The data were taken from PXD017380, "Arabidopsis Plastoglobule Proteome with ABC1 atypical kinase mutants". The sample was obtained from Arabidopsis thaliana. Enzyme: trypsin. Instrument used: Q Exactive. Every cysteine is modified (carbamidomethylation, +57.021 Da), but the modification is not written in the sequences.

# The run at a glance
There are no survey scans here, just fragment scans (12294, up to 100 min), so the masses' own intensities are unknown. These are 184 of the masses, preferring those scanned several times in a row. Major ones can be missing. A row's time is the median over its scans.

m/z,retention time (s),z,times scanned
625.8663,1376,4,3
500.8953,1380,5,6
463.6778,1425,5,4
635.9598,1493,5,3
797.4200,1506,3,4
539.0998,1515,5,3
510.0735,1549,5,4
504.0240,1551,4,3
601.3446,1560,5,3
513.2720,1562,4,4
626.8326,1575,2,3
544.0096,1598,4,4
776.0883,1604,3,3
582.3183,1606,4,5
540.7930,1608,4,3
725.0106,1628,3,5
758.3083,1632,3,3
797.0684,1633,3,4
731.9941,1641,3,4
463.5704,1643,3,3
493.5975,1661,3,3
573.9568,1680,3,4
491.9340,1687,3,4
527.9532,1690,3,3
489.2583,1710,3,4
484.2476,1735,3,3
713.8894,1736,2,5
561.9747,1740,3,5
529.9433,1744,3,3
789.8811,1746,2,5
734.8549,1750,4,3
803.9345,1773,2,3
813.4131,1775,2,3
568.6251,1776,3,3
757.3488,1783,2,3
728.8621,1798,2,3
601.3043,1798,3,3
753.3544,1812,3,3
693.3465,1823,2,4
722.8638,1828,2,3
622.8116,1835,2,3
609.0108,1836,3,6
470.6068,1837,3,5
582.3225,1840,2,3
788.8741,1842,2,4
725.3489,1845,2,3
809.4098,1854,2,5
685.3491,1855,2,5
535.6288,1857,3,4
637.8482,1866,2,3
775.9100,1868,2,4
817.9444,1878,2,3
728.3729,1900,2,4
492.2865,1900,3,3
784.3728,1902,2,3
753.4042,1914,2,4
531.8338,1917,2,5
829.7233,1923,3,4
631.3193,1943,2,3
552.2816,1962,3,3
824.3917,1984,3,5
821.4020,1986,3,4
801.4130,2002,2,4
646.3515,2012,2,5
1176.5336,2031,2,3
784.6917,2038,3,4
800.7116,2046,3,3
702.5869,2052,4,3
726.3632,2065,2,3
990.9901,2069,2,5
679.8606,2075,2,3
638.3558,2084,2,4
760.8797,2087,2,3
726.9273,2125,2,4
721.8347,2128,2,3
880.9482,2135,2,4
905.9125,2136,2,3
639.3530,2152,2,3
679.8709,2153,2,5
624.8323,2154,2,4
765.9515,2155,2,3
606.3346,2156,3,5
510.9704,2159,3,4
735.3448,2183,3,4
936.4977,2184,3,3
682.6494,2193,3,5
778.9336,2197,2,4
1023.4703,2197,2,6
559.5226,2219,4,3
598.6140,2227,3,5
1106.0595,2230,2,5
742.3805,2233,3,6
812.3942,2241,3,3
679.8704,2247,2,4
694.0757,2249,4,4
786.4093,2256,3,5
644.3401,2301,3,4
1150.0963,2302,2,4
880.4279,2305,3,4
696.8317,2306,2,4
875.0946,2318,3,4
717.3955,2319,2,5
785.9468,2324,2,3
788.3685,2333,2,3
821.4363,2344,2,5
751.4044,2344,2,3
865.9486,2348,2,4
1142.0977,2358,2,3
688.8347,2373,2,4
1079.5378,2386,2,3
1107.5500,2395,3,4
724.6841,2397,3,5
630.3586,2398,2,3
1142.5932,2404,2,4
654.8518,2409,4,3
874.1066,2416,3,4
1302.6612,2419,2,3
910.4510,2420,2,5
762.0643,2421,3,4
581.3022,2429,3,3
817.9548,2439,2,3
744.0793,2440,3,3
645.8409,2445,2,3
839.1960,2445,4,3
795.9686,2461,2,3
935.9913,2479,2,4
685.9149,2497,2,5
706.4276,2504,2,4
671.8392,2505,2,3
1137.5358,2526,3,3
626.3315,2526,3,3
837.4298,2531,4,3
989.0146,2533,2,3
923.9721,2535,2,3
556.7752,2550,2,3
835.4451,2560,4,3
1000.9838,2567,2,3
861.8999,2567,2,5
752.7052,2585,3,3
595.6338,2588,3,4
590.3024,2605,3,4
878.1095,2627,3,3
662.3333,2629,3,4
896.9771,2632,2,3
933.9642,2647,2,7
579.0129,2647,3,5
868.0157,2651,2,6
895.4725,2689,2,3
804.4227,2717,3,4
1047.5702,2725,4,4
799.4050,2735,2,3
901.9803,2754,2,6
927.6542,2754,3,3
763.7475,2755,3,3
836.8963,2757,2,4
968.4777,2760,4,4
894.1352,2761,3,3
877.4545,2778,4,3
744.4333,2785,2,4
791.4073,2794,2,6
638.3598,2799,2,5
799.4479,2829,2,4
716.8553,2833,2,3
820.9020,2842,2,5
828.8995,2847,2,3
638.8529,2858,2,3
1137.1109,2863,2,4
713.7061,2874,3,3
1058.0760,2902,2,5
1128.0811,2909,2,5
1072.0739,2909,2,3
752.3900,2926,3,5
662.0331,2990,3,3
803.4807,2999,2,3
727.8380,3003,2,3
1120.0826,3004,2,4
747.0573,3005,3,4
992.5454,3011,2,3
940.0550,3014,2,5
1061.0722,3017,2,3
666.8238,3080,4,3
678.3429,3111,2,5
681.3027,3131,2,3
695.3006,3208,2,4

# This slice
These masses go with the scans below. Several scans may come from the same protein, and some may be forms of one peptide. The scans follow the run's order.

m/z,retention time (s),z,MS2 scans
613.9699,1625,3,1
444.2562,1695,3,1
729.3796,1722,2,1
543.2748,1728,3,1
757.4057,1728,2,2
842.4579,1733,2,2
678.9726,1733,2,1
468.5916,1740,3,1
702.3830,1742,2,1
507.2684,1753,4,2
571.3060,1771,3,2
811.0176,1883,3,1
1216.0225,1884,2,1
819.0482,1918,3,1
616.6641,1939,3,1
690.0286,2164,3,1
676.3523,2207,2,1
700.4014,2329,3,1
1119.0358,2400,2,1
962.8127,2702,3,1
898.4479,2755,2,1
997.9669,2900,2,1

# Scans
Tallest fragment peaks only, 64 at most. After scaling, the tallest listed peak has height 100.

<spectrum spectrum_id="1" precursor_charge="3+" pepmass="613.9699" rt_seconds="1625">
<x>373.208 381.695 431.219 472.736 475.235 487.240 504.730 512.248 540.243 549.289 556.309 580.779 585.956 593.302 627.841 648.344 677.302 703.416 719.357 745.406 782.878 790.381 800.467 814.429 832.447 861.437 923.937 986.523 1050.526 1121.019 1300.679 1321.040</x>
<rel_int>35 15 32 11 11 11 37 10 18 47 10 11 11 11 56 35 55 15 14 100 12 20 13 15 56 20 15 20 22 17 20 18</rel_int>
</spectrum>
Proposed sequence: SDSIHHIAM[+15.9949]SPVSDSLK
Estimated confidence: very strong
Could also be: nothing close
From: hypothetical protein (At3g20680, A0A384KMG1)
Peaks accounted for: 549.289 (y5) | 648.344 (y6) | 745.406 (y7) | 373.208 (y7²⁺) | 832.447 (y8) | 1050.526 (y10) | 1300.679 (y12) | 719.357 (y13²⁺) | 540.243 (b5) | 677.302 (b6) | 790.381 (b7) | 861.437 (b8) | 431.219 (b8²⁺) | 504.730 (b9²⁺) | 814.429 (y8-H2O) | 986.523 (y10-CH4SO) | 512.248 (a5)

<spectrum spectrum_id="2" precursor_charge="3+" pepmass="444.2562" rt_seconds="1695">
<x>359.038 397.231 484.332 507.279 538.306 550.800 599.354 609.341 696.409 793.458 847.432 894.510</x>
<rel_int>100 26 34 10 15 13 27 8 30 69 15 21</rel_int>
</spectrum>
Proposed sequence: IVSHTPPDLVPR
Estimated confidence: very strong
Could also be: nothing close
From: Heterodimeric geranylgeranyl pyrophosphate synthase small subunit, chloroplastic (GGR, Q39108)
Peaks accounted for: 484.332 (y4) | 599.354 (y5) | 696.409 (y6) | 793.458 (y7) | 397.231 (y7²⁺) | 894.510 (y8) | 609.341 (y11²⁺) | 538.306 (b5) | 847.432 (b8) | 507.279 (y9-H2O²⁺) | 550.800 (y10-H2O²⁺)

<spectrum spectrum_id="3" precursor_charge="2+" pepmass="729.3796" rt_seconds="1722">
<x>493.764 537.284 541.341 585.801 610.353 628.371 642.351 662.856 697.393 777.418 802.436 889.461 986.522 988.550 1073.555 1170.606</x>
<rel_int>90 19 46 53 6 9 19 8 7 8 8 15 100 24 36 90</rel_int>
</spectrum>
Proposed sequence: SSLPSPSSSSPPLSK
Estimated confidence: very strong
Could also be: nothing close
From: hypothetical protein (At3g20680, A0A384KMG1)
Peaks accounted for: 541.341 (y5) | 628.371 (y6) | 802.436 (y8) | 889.461 (y9) | 986.522 (y10) | 493.764 (y10²⁺) | 1073.555 (y11) | 537.284 (y11²⁺) | 1170.606 (y12) | 642.351 (y13²⁺) | 697.393 (y7-H2O)

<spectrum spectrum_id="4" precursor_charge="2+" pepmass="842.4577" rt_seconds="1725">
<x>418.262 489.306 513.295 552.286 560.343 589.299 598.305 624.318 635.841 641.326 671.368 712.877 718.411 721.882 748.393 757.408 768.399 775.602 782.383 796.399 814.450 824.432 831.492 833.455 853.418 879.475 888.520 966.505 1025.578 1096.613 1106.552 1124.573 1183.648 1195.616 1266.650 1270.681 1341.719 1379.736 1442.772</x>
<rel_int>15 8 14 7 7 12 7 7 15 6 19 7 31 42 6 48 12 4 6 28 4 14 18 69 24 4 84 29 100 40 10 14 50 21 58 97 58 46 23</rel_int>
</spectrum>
Proposed sequence: GIATASSAHGLGTAALSAK
Estimated confidence: very strong
Could also be: nothing close
From: Plastidal glycolate/glycerate translocator 1, chloroplastic (PLGG1, Q9FVQ4)
Peaks accounted for: 418.262 (y4) | 489.306 (y5) | 560.343 (y6) | 718.411 (y8) | 831.492 (y9) | 888.520 (y10) | 1025.578 (y11) | 513.295 (y11²⁺) | 1096.613 (y12) | 1183.648 (y13) | 1270.681 (y14) | 635.841 (y14²⁺) | 1341.719 (y15) | 671.368 (y15²⁺) | 1442.772 (y16) | 721.882 (y16²⁺) | 757.408 (y17²⁺) | 796.399 (b9) | 853.418 (b10) | 966.505 (b11) | 1124.573 (b13) | 1195.616 (b14) | 598.305 (b14²⁺) | 1266.650 (b15) | 1379.736 (b16) | 712.877 (y16-H2O²⁺) | 748.393 (y17-H2O²⁺) | 641.326 (b8-H2O) | 1106.552 (b13-H2O) | 589.299 (b14-H2O²⁺) | 768.399 (a9) | 833.455 (prec-H2O²⁺)

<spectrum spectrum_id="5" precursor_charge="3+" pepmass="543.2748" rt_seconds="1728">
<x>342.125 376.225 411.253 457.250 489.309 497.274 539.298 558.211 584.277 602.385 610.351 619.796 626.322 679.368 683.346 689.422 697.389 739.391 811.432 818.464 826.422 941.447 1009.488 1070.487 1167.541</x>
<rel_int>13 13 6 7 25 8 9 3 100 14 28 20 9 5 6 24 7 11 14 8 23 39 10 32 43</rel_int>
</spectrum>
Proposed sequence: IYLAPEDSEAQVHR
Estimated confidence: very strong
Could also be: nothing close
From: hypothetical protein (AT9943_LOCUS13796, A0A7G2ERR2)
Peaks accounted for: 411.253 (y3) | 539.298 (y4) | 610.351 (y5) | 739.391 (y6) | 826.422 (y7) | 941.447 (y8) | 1070.487 (y9) | 1167.541 (y10) | 584.277 (y10²⁺) | 619.796 (y11²⁺) | 558.211 (int(PEDSE))
Probably co-isolated: KPPSSISNESLLASAK (3+), giving 489.309 (y5) | 497.274 (b5) | 689.422 (y7) | 697.389 (b7) | 811.432 (b8) | 818.464 (y8)

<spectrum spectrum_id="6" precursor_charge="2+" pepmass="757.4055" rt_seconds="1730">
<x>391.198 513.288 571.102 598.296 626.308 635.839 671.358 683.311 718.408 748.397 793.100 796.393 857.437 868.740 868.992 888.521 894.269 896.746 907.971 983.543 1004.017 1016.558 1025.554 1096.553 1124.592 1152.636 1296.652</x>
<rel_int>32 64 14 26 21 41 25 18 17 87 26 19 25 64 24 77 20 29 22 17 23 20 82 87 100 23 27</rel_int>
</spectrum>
Relative to scan 4, the neutral mass is about 170.10 Da lighter. Shared peaks include scan 4's y8, y10, y11²⁺, y14²⁺ and y15²⁺. Moved by the same mass: that scan's b10 to 683.311 (b8 here), b11 to 796.393 (b9 here).
Proposed sequence: ATASSAHGLGTAALSAK
Estimated confidence: very strong
Could also be: nothing close
From: Plastidal glycolate/glycerate translocator 1, chloroplastic (PLGG1, Q9FVQ4)
Peaks accounted for: 718.408 (y8) | 888.521 (y10) | 513.288 (y11²⁺) | 635.839 (y14²⁺) | 671.358 (y15²⁺) | 683.311 (b8) | 796.393 (b9) | 1296.652 (b15) | 748.397 (prec-H2O²⁺)

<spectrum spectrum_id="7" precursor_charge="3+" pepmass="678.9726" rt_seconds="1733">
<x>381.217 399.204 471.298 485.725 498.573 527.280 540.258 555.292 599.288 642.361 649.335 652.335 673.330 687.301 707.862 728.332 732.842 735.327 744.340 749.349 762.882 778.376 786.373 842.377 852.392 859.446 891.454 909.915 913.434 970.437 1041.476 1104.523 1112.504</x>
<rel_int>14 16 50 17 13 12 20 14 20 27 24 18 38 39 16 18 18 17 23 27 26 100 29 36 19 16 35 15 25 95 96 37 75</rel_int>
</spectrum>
Proposed sequence: ANESFINM[+15.9949]AAGANEEASHR
Estimated confidence: strong
Could also be: nothing close
From: CMP-sialic acid transporter 3 (UTR6, Q9C5H6)
Peaks accounted for: 399.204 (y3) | 599.288 (y5) | 728.332 (y6) | 842.377 (y7) | 970.437 (y9) | 485.725 (y9²⁺) | 1041.476 (y10) | 1112.504 (y11) | 687.301 (y13²⁺) | 735.327 (y14-NH3²⁺) | 852.392 (y16-NH3²⁺)

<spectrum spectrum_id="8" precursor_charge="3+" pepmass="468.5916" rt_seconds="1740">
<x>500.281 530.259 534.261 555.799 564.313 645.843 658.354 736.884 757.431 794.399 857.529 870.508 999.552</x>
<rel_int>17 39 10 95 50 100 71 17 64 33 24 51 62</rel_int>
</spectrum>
Proposed sequence: LYQELVKEEPR
Estimated confidence: very strong
Could also be: nothing close
From: Uncharacterized protein (At3g53560, A0A384KTJ9)
Peaks accounted for: 530.259 (y4) | 658.354 (y5) | 757.431 (y6) | 870.508 (y7) | 999.552 (y8) | 500.281 (y8²⁺) | 564.313 (y9²⁺) | 645.843 (y10²⁺) | 534.261 (b4) | 555.799 (y9-NH3²⁺)

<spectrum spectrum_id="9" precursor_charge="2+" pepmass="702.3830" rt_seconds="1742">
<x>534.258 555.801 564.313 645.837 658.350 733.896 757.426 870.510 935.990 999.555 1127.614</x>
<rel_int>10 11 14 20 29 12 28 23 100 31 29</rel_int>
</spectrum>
The same neutral mass as scan 8, in a different charge state and at about the same time. Recurring here: that scan's b4, y5, y6, y7, y8, y9²⁺ and y10²⁺.
Proposed sequence: LYQELVKEEPR
Estimated confidence: very strong
Could also be: nothing close
From: Uncharacterized protein (At3g53560, A0A384KTJ9)
Peaks accounted for: 658.350 (y5) | 757.426 (y6) | 870.510 (y7) | 999.555 (y8) | 1127.614 (y9) | 564.313 (y9²⁺) | 645.837 (y10²⁺) | 534.258 (b4) | 555.801 (y9-NH3²⁺)

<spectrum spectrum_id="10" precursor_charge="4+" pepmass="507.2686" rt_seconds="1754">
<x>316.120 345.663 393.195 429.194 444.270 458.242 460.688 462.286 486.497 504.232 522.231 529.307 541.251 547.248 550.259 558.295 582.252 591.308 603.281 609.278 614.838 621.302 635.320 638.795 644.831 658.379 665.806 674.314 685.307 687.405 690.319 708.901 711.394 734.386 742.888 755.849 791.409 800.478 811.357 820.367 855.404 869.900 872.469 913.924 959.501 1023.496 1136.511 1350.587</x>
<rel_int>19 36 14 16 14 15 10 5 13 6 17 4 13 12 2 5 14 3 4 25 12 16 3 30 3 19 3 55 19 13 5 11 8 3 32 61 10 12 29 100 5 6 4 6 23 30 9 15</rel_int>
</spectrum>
Proposed sequence: LDEAIPVKHPAGIYEAM[+15.9949]R
Estimated confidence: very strong
Could also be: nothing close
From: Heterodimeric geranylgeranyl pyrophosphate synthase small subunit, chloroplastic (GGR, Q39108)
Peaks accounted for: 393.195 (y3) | 522.231 (y4) | 685.307 (y5) | 855.404 (y7) | 1023.496 (y9) | 644.831 (y11²⁺) | 742.888 (y13²⁺) | 429.194 (b4) | 614.838 (b12²⁺) | 504.232 (y4-H2O) | 621.302 (y5-CH4SO) | 791.409 (y7-CH4SO) | 959.501 (y9-CH4SO) | 734.386 (y13-NH3²⁺)

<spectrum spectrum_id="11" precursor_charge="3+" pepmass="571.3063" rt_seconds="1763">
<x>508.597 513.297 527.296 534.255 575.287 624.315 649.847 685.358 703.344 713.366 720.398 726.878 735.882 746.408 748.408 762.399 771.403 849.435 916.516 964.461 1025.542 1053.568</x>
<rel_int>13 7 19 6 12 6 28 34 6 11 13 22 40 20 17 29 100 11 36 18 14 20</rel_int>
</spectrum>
Proposed sequence: GIATASSAHGLGTAALS[+27.9949]AK
Estimated confidence: very weak
Could also be: GIATASSAHGLGT[+27.9949]AALSAK [very weak]
From: Plastidal glycolate/glycerate translocator 1, chloroplastic (PLGG1, Q9FVQ4), if the peptide is right
Peaks accounted for (first sequence): 746.408 (y8) | 916.516 (y10) | 1053.568 (y11) | 527.296 (y11²⁺) | 649.847 (y14²⁺) | 685.358 (y15²⁺) | 735.882 (y16²⁺) | 771.403 (y17²⁺) | 726.878 (y16-H2O²⁺) | 762.399 (y17-H2O²⁺)

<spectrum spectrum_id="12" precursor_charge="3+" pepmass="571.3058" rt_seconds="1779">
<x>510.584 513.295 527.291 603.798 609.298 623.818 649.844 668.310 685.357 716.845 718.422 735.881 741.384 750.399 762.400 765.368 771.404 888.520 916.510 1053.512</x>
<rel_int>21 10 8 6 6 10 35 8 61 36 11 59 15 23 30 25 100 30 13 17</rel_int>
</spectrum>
Proposed sequence: GIATAS[+27.9949]SAHGLGTAALSAK
Estimated confidence: very weak
Could also be: GIATASS[+27.9949]AHGLGTAALSAK [very weak]
From: Plastidal glycolate/glycerate translocator 1, chloroplastic (PLGG1, Q9FVQ4), if the peptide is right
Peaks accounted for (first sequence): 718.422 (y8) | 888.520 (y10) | 513.295 (y11²⁺) | 649.844 (y14²⁺) | 685.357 (y15²⁺) | 735.881 (y16²⁺) | 771.404 (y17²⁺) | 762.400 (y17-H2O²⁺)

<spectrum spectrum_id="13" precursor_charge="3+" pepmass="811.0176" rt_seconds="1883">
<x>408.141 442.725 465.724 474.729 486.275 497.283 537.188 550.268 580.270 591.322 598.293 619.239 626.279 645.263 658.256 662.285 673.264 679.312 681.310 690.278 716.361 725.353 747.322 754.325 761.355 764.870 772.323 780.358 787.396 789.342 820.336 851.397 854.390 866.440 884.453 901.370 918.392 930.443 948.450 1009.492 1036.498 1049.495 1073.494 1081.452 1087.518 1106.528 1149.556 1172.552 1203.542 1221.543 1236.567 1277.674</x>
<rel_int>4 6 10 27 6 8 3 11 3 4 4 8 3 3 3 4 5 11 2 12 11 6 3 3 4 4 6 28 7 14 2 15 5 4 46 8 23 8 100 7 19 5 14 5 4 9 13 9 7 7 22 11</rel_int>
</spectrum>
Proposed sequence: M[+15.9949]LNDEAVEYEDGTPATEAQM[+15.9949]GK
Estimated confidence: very strong
Could also be: nothing close
From: Cytochrome c1 2, heme protein, mitochondrial (CYC1-2, Q9FKS5)
Peaks accounted for: 550.268 (y5) | 679.312 (y6) | 780.358 (y7) | 851.397 (y8) | 948.450 (y9) | 474.729 (y9²⁺) | 1049.495 (y10) | 1106.528 (y11) | 1221.543 (y12) | 619.239 (b5) | 690.278 (b6) | 789.342 (b7) | 918.392 (b8) | 1081.452 (b9) | 662.285 (y6-NH3) | 716.361 (y7-CH4SO) | 787.396 (y8-CH4SO) | 884.453 (y9-CH4SO) | 930.443 (y9-H2O) | 442.725 (y9-CH4SO²⁺) | 465.724 (y9-H2O²⁺) | 1203.542 (y12-H2O) | 626.279 (b6-CH4SO) | 725.353 (b7-CH4SO) | 772.323 (b7-NH3) | 854.390 (b8-CH4SO) | 901.370 (b8-NH3) | 761.355 (a7) | 408.141 (int(YED)) | 537.188 (int(EYED))

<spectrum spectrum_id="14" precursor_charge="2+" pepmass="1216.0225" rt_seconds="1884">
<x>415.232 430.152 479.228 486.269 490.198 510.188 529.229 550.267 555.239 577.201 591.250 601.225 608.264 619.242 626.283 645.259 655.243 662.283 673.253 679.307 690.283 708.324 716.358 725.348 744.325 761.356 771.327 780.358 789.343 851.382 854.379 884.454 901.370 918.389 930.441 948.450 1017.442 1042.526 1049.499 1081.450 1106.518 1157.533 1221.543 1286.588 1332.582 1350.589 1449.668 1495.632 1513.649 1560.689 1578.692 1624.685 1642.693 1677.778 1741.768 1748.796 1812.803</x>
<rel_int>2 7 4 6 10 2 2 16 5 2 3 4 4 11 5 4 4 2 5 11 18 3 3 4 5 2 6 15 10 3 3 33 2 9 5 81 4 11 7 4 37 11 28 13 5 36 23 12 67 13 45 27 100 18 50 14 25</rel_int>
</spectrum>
Same neutral mass as scan 13, at another charge and at about the same time. Shared peaks include that scan's b9, y5, y6, y7, y9, y10, y11 and y12.
Proposed sequence: M[+15.9949]LNDEAVEYEDGTPATEAQM[+15.9949]GK
Estimated confidence: very strong
Could also be: nothing close
From: Cytochrome c1 2, heme protein, mitochondrial (CYC1-2, Q9FKS5)
Peaks accounted for: 479.228 (y4) | 550.267 (y5) | 679.307 (y6) | 780.358 (y7) | 948.450 (y9) | 1049.499 (y10) | 1106.518 (y11) | 1221.543 (y12) | 1350.589 (y13) | 1513.649 (y14) | 1642.693 (y15) | 1741.768 (y16) | 1812.803 (y17) | 490.198 (b4) | 619.242 (b5) | 690.283 (b6) | 789.343 (b7) | 918.389 (b8) | 1081.450 (b9) | 415.232 (y4-CH4SO) | 486.269 (y5-CH4SO) | 662.283 (y6-NH3) | 716.358 (y7-CH4SO) | 884.454 (y9-CH4SO) | 930.441 (y9-H2O) | 1042.526 (y11-CH4SO) | 1286.588 (y13-CH4SO) | 1332.582 (y13-H2O) | 1495.632 (y14-H2O) | 1578.692 (y15-CH4SO) | 1624.685 (y15-H2O) | 1748.796 (y17-CH4SO) | 555.239 (b5-CH4SO) | 601.225 (b5-H2O) | 626.283 (b6-CH4SO) | 673.253 (b6-NH3) | 725.348 (b7-CH4SO) | 901.370 (b8-NH3) | 761.356 (a7)

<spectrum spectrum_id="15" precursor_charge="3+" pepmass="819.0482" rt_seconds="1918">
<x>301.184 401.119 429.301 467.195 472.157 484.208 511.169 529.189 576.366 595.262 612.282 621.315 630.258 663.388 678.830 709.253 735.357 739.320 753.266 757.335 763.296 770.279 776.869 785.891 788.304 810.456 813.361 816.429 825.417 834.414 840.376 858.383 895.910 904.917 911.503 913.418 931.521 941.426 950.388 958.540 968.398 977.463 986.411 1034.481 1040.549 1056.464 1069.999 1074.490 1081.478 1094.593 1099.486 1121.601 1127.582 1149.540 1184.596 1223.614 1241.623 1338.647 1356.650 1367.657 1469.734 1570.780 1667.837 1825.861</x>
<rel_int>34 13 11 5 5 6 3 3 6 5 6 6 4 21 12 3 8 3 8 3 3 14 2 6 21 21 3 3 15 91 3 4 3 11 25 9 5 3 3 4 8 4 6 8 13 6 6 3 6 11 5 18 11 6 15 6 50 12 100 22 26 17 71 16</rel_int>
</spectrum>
Proposed sequence: none found

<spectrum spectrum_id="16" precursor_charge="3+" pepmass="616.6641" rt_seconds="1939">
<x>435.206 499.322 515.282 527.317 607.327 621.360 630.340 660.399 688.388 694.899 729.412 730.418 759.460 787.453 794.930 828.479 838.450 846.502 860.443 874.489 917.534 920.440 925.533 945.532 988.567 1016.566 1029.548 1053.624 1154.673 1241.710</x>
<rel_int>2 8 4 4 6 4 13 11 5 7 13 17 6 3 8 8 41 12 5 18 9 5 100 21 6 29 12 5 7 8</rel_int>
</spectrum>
Proposed sequence: TASEAFSTKPVVMINPR
Estimated confidence: very strong
Could also be: nothing close
From: hypothetical protein (At3g20680, A0A384KMG1)
Peaks accounted for: 630.340 (y5) | 729.412 (y6) | 828.479 (y7) | 925.533 (y8) | 1053.624 (y9) | 527.317 (y9²⁺) | 1154.673 (y10) | 1241.710 (y11) | 621.360 (y11²⁺) | 694.899 (y12²⁺) | 730.418 (y13²⁺) | 794.930 (y14²⁺) | 838.450 (y15²⁺)

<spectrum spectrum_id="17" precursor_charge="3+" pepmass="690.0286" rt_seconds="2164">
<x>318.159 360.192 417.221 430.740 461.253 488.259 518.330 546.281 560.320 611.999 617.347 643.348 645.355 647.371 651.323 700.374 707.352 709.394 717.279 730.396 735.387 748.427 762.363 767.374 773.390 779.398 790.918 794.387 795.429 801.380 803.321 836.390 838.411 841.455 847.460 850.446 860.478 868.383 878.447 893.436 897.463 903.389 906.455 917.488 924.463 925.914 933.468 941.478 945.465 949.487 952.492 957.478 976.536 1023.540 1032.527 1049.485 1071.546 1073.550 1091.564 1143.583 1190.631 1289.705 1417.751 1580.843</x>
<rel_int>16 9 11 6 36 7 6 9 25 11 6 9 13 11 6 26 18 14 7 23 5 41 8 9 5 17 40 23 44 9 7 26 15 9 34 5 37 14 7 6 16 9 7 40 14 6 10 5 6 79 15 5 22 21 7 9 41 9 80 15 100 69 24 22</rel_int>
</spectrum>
Proposed sequence: AVGM[+15.9949]LYQVVDDITEDKKK
Estimated confidence: very strong
Could also be: nothing close
From: Heterodimeric geranylgeranyl pyrophosphate synthase small subunit, chloroplastic (GGR, Q39108)
Peaks accounted for: 518.330 (y4) | 647.371 (y5) | 748.427 (y6) | 976.536 (y8) | 1091.564 (y9) | 546.281 (y9²⁺) | 1190.631 (y10) | 1289.705 (y11) | 645.355 (y11²⁺) | 1417.751 (y12) | 709.394 (y12²⁺) | 1580.843 (y13) | 790.918 (y13²⁺) | 847.460 (y14²⁺) | 949.487 (y16²⁺) | 488.259 (b5) | 651.323 (b6) | 878.447 (b8) | 1073.550 (y9-H2O) | 700.374 (y12-H2O²⁺) | 917.488 (y16-CH4SO²⁺) | 762.363 (b7-NH3) | 952.492 (b17-H2O²⁺) | 417.221 (int(VGM[+15.9949]L))

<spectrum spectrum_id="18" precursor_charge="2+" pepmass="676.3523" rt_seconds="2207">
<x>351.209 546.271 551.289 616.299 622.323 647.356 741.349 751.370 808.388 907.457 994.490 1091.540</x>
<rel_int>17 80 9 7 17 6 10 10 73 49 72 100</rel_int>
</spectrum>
Proposed sequence: IFPSVGEAAEFGK
Estimated confidence: very strong
Could also be: nothing close
From: Divinyl chlorophyllide a 8-vinyl-reductase, chloroplastic (DVR, Q1H537)
Peaks accounted for: 351.209 (y3) | 551.289 (y5) | 622.323 (y6) | 751.370 (y7) | 808.388 (y8) | 907.457 (y9) | 994.490 (y10) | 1091.540 (y11) | 546.271 (y11²⁺)

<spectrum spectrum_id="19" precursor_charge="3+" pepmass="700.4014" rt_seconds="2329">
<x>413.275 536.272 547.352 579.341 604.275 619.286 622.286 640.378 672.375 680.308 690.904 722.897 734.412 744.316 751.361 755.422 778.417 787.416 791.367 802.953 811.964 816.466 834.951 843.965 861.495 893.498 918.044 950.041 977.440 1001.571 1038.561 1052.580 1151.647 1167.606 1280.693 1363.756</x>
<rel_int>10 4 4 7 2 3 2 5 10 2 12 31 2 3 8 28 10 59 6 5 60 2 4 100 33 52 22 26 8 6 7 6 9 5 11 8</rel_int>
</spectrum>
Proposed sequence: SLLVIETADRPGLVVEM[+15.9949]IK
Estimated confidence: very strong
Could also be: nothing close
From: ACT domain-containing protein ACR12 (ACR12, Q9LZ23)
Peaks accounted for: 536.272 (y4) | 734.412 (y6) | 1001.571 (y9) | 579.341 (y10²⁺) | 672.375 (y12²⁺) | 722.897 (y13²⁺) | 787.416 (y14²⁺) | 843.965 (y15²⁺) | 893.498 (y16²⁺) | 950.041 (y17²⁺) | 413.275 (b4) | 640.378 (y12-CH4SO²⁺) | 755.422 (y14-CH4SO²⁺) | 778.417 (y14-H2O²⁺) | 811.964 (y15-CH4SO²⁺) | 834.951 (y15-H2O²⁺) | 861.495 (y16-CH4SO²⁺) | 918.044 (y17-CH4SO²⁺)

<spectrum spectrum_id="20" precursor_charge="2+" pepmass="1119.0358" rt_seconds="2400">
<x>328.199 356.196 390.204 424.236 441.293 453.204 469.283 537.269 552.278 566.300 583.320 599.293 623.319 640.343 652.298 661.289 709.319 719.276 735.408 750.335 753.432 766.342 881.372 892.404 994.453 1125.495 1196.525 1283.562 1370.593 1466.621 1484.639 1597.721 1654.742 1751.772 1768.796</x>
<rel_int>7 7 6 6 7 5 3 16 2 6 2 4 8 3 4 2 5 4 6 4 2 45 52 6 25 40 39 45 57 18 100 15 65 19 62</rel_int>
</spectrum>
Proposed sequence: GLAGGLNGLNSSAMIDGGDFDGAK
Estimated confidence: very strong
Could also be: nothing close
From: Protochlorophyllide reductase B, chloroplastic (PORB, P21218)
Peaks accounted for: 390.204 (y4) | 537.269 (y5) | 652.298 (y6) | 709.319 (y7) | 766.342 (y8) | 881.372 (y9) | 994.453 (y10) | 1125.495 (y11) | 1196.525 (y12) | 1283.562 (y13) | 1370.593 (y14) | 1484.639 (y15) | 1597.721 (y16) | 1654.742 (y17) | 1768.796 (y18) | 356.196 (b5) | 469.283 (b6) | 583.320 (b7) | 640.343 (b8) | 753.432 (b9) | 1466.621 (y15-H2O) | 1751.772 (y18-NH3) | 566.300 (b7-NH3) | 623.319 (b8-NH3) | 735.408 (b9-H2O) | 328.199 (a5)

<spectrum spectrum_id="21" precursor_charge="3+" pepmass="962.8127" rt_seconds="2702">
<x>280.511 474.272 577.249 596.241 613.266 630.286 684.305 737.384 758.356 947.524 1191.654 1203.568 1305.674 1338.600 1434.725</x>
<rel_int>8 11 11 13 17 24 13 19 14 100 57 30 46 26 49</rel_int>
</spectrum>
Proposed sequence: TVGSTGMAAGQYVDLEGGPFPLSFVQEK with an M+1 precursor
Estimated confidence: weak
Could also be: nothing close
From: Heterodimeric geranylgeranyl pyrophosphate synthase small subunit, chloroplastic (GGR, Q39108), if the peptide is right
Peaks accounted for: 737.384 (y6) | 947.524 (y8) | 474.272 (y8²⁺) | 1191.654 (y10) | 1305.674 (y12) | 1434.725 (y13) | 1338.600 (b14) | 758.356 (b9-H2O)

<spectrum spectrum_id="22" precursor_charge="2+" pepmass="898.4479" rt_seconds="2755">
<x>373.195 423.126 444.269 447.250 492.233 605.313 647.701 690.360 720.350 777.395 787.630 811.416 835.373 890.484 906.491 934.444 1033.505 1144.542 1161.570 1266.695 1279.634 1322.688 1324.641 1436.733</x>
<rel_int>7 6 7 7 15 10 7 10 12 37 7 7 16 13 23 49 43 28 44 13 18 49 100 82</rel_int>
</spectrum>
Proposed sequence: AVGMLYQVVDDITEDK
Estimated confidence: very strong
Could also be: nothing close
From: Heterodimeric geranylgeranyl pyrophosphate synthase small subunit, chloroplastic (GGR, Q39108)
Peaks accounted for: 492.233 (y4) | 605.313 (y5) | 720.350 (y6) | 835.373 (y7) | 934.444 (y8) | 1033.505 (y9) | 1161.570 (y10) | 1324.641 (y11) | 1144.542 (y10-NH3)

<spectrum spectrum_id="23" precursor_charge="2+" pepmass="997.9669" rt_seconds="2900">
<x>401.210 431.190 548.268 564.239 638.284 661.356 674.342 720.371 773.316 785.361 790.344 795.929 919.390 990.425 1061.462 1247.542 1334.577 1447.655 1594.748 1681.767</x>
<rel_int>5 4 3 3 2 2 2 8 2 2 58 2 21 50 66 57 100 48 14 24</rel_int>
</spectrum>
Proposed sequence: DVVSFLSWAAEPEMEER
Estimated confidence: very strong
Could also be: nothing close
From: Cytochrome c1 2, heme protein, mitochondrial (CYC1-2, Q9FKS5)
Peaks accounted for: 564.239 (y4) | 790.344 (y6) | 919.390 (y7) | 990.425 (y8) | 1061.462 (y9) | 1247.542 (y10) | 1334.577 (y11) | 1447.655 (y12) | 1594.748 (y13) | 1681.767 (y14) | 401.210 (b4) | 548.268 (b5) | 661.356 (b6) | 773.316 (y6-NH3)

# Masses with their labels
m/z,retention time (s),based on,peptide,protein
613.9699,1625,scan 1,SDSIHHIAM[+15.9949]SPVSDSLK,hypothetical protein (A0A384KMG1)
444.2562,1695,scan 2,IVSHTPPDLVPR,GGR
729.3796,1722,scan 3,SSLPSPSSSSPPLSK,hypothetical protein (A0A384KMG1)
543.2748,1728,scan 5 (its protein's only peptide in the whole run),IYLAPEDSEAQVHR,hypothetical protein (A0A7G2ERR2) (rests on one peptide)
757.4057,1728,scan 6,ATASSAHGLGTAALSAK,PLGG1
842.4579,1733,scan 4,GIATASSAHGLGTAALSAK,PLGG1
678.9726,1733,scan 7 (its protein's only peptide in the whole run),ANESFINM[+15.9949]AAGANEEASHR,UTR6 (rests on one peptide)
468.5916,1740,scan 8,LYQELVKEEPR,Uncharacterized protein (A0A384KTJ9)
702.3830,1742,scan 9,LYQELVKEEPR,Uncharacterized protein (A0A384KTJ9)
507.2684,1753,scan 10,LDEAIPVKHPAGIYEAM[+15.9949]R,GGR
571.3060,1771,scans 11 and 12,GIATASSAHGLGTAALS[+27.9949]AK (only a guess),"PLGG1, if the peptide is right"
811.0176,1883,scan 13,M[+15.9949]LNDEAVEYEDGTPATEAQM[+15.9949]GK,CYC1-2
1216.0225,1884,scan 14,M[+15.9949]LNDEAVEYEDGTPATEAQM[+15.9949]GK,CYC1-2
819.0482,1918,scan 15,no label,-
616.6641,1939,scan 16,TASEAFSTKPVVMINPR,hypothetical protein (A0A384KMG1)
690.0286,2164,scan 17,AVGM[+15.9949]LYQVVDDITEDKKK,GGR
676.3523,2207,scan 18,IFPSVGEAAEFGK,DVR
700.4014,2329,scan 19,SLLVIETADRPGLVVEM[+15.9949]IK,ACR12
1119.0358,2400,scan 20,GLAGGLNGLNSSAMIDGGDFDGAK,PORB
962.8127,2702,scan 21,TVGSTGMAAGQYVDLEGGPFPLSFVQEK with an M+1 precursor (uncertain),"GGR, if the peptide is right"
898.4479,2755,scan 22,AVGMLYQVVDDITEDK,GGR
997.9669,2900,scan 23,DVVSFLSWAAEPEMEER,CYC1-2

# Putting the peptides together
- Scans 1, 3 and 16: 3 peptides of hypothetical protein (At3g20680, A0A384KMG1). These scans cover residues 62-76, 169-185 and 209-225 of its 338 residues.
- Scans 2, 10, 17 and 22: 4 peptides of Heterodimeric geranylgeranyl pyrophosphate synthase small subunit, chloroplastic (GGR, Q39108). These scans cover residues 62-79, 168-179 and 252-269 of its 326 residues. Scan 21 may belong here too.
- Scans 4 and 6: 2 peptides of Plastidal glycolate/glycerate translocator 1, chloroplastic (PLGG1, Q9FVQ4). These scans cover residues 457-475 of its 512 residues. Scans 11 and 12 may belong here too.
- Scans 13, 14 and 23: 2 peptides of Cytochrome c1 2, heme protein, mitochondrial (CYC1-2, Q9FKS5). These scans cover residues 229-267 of its 307 residues.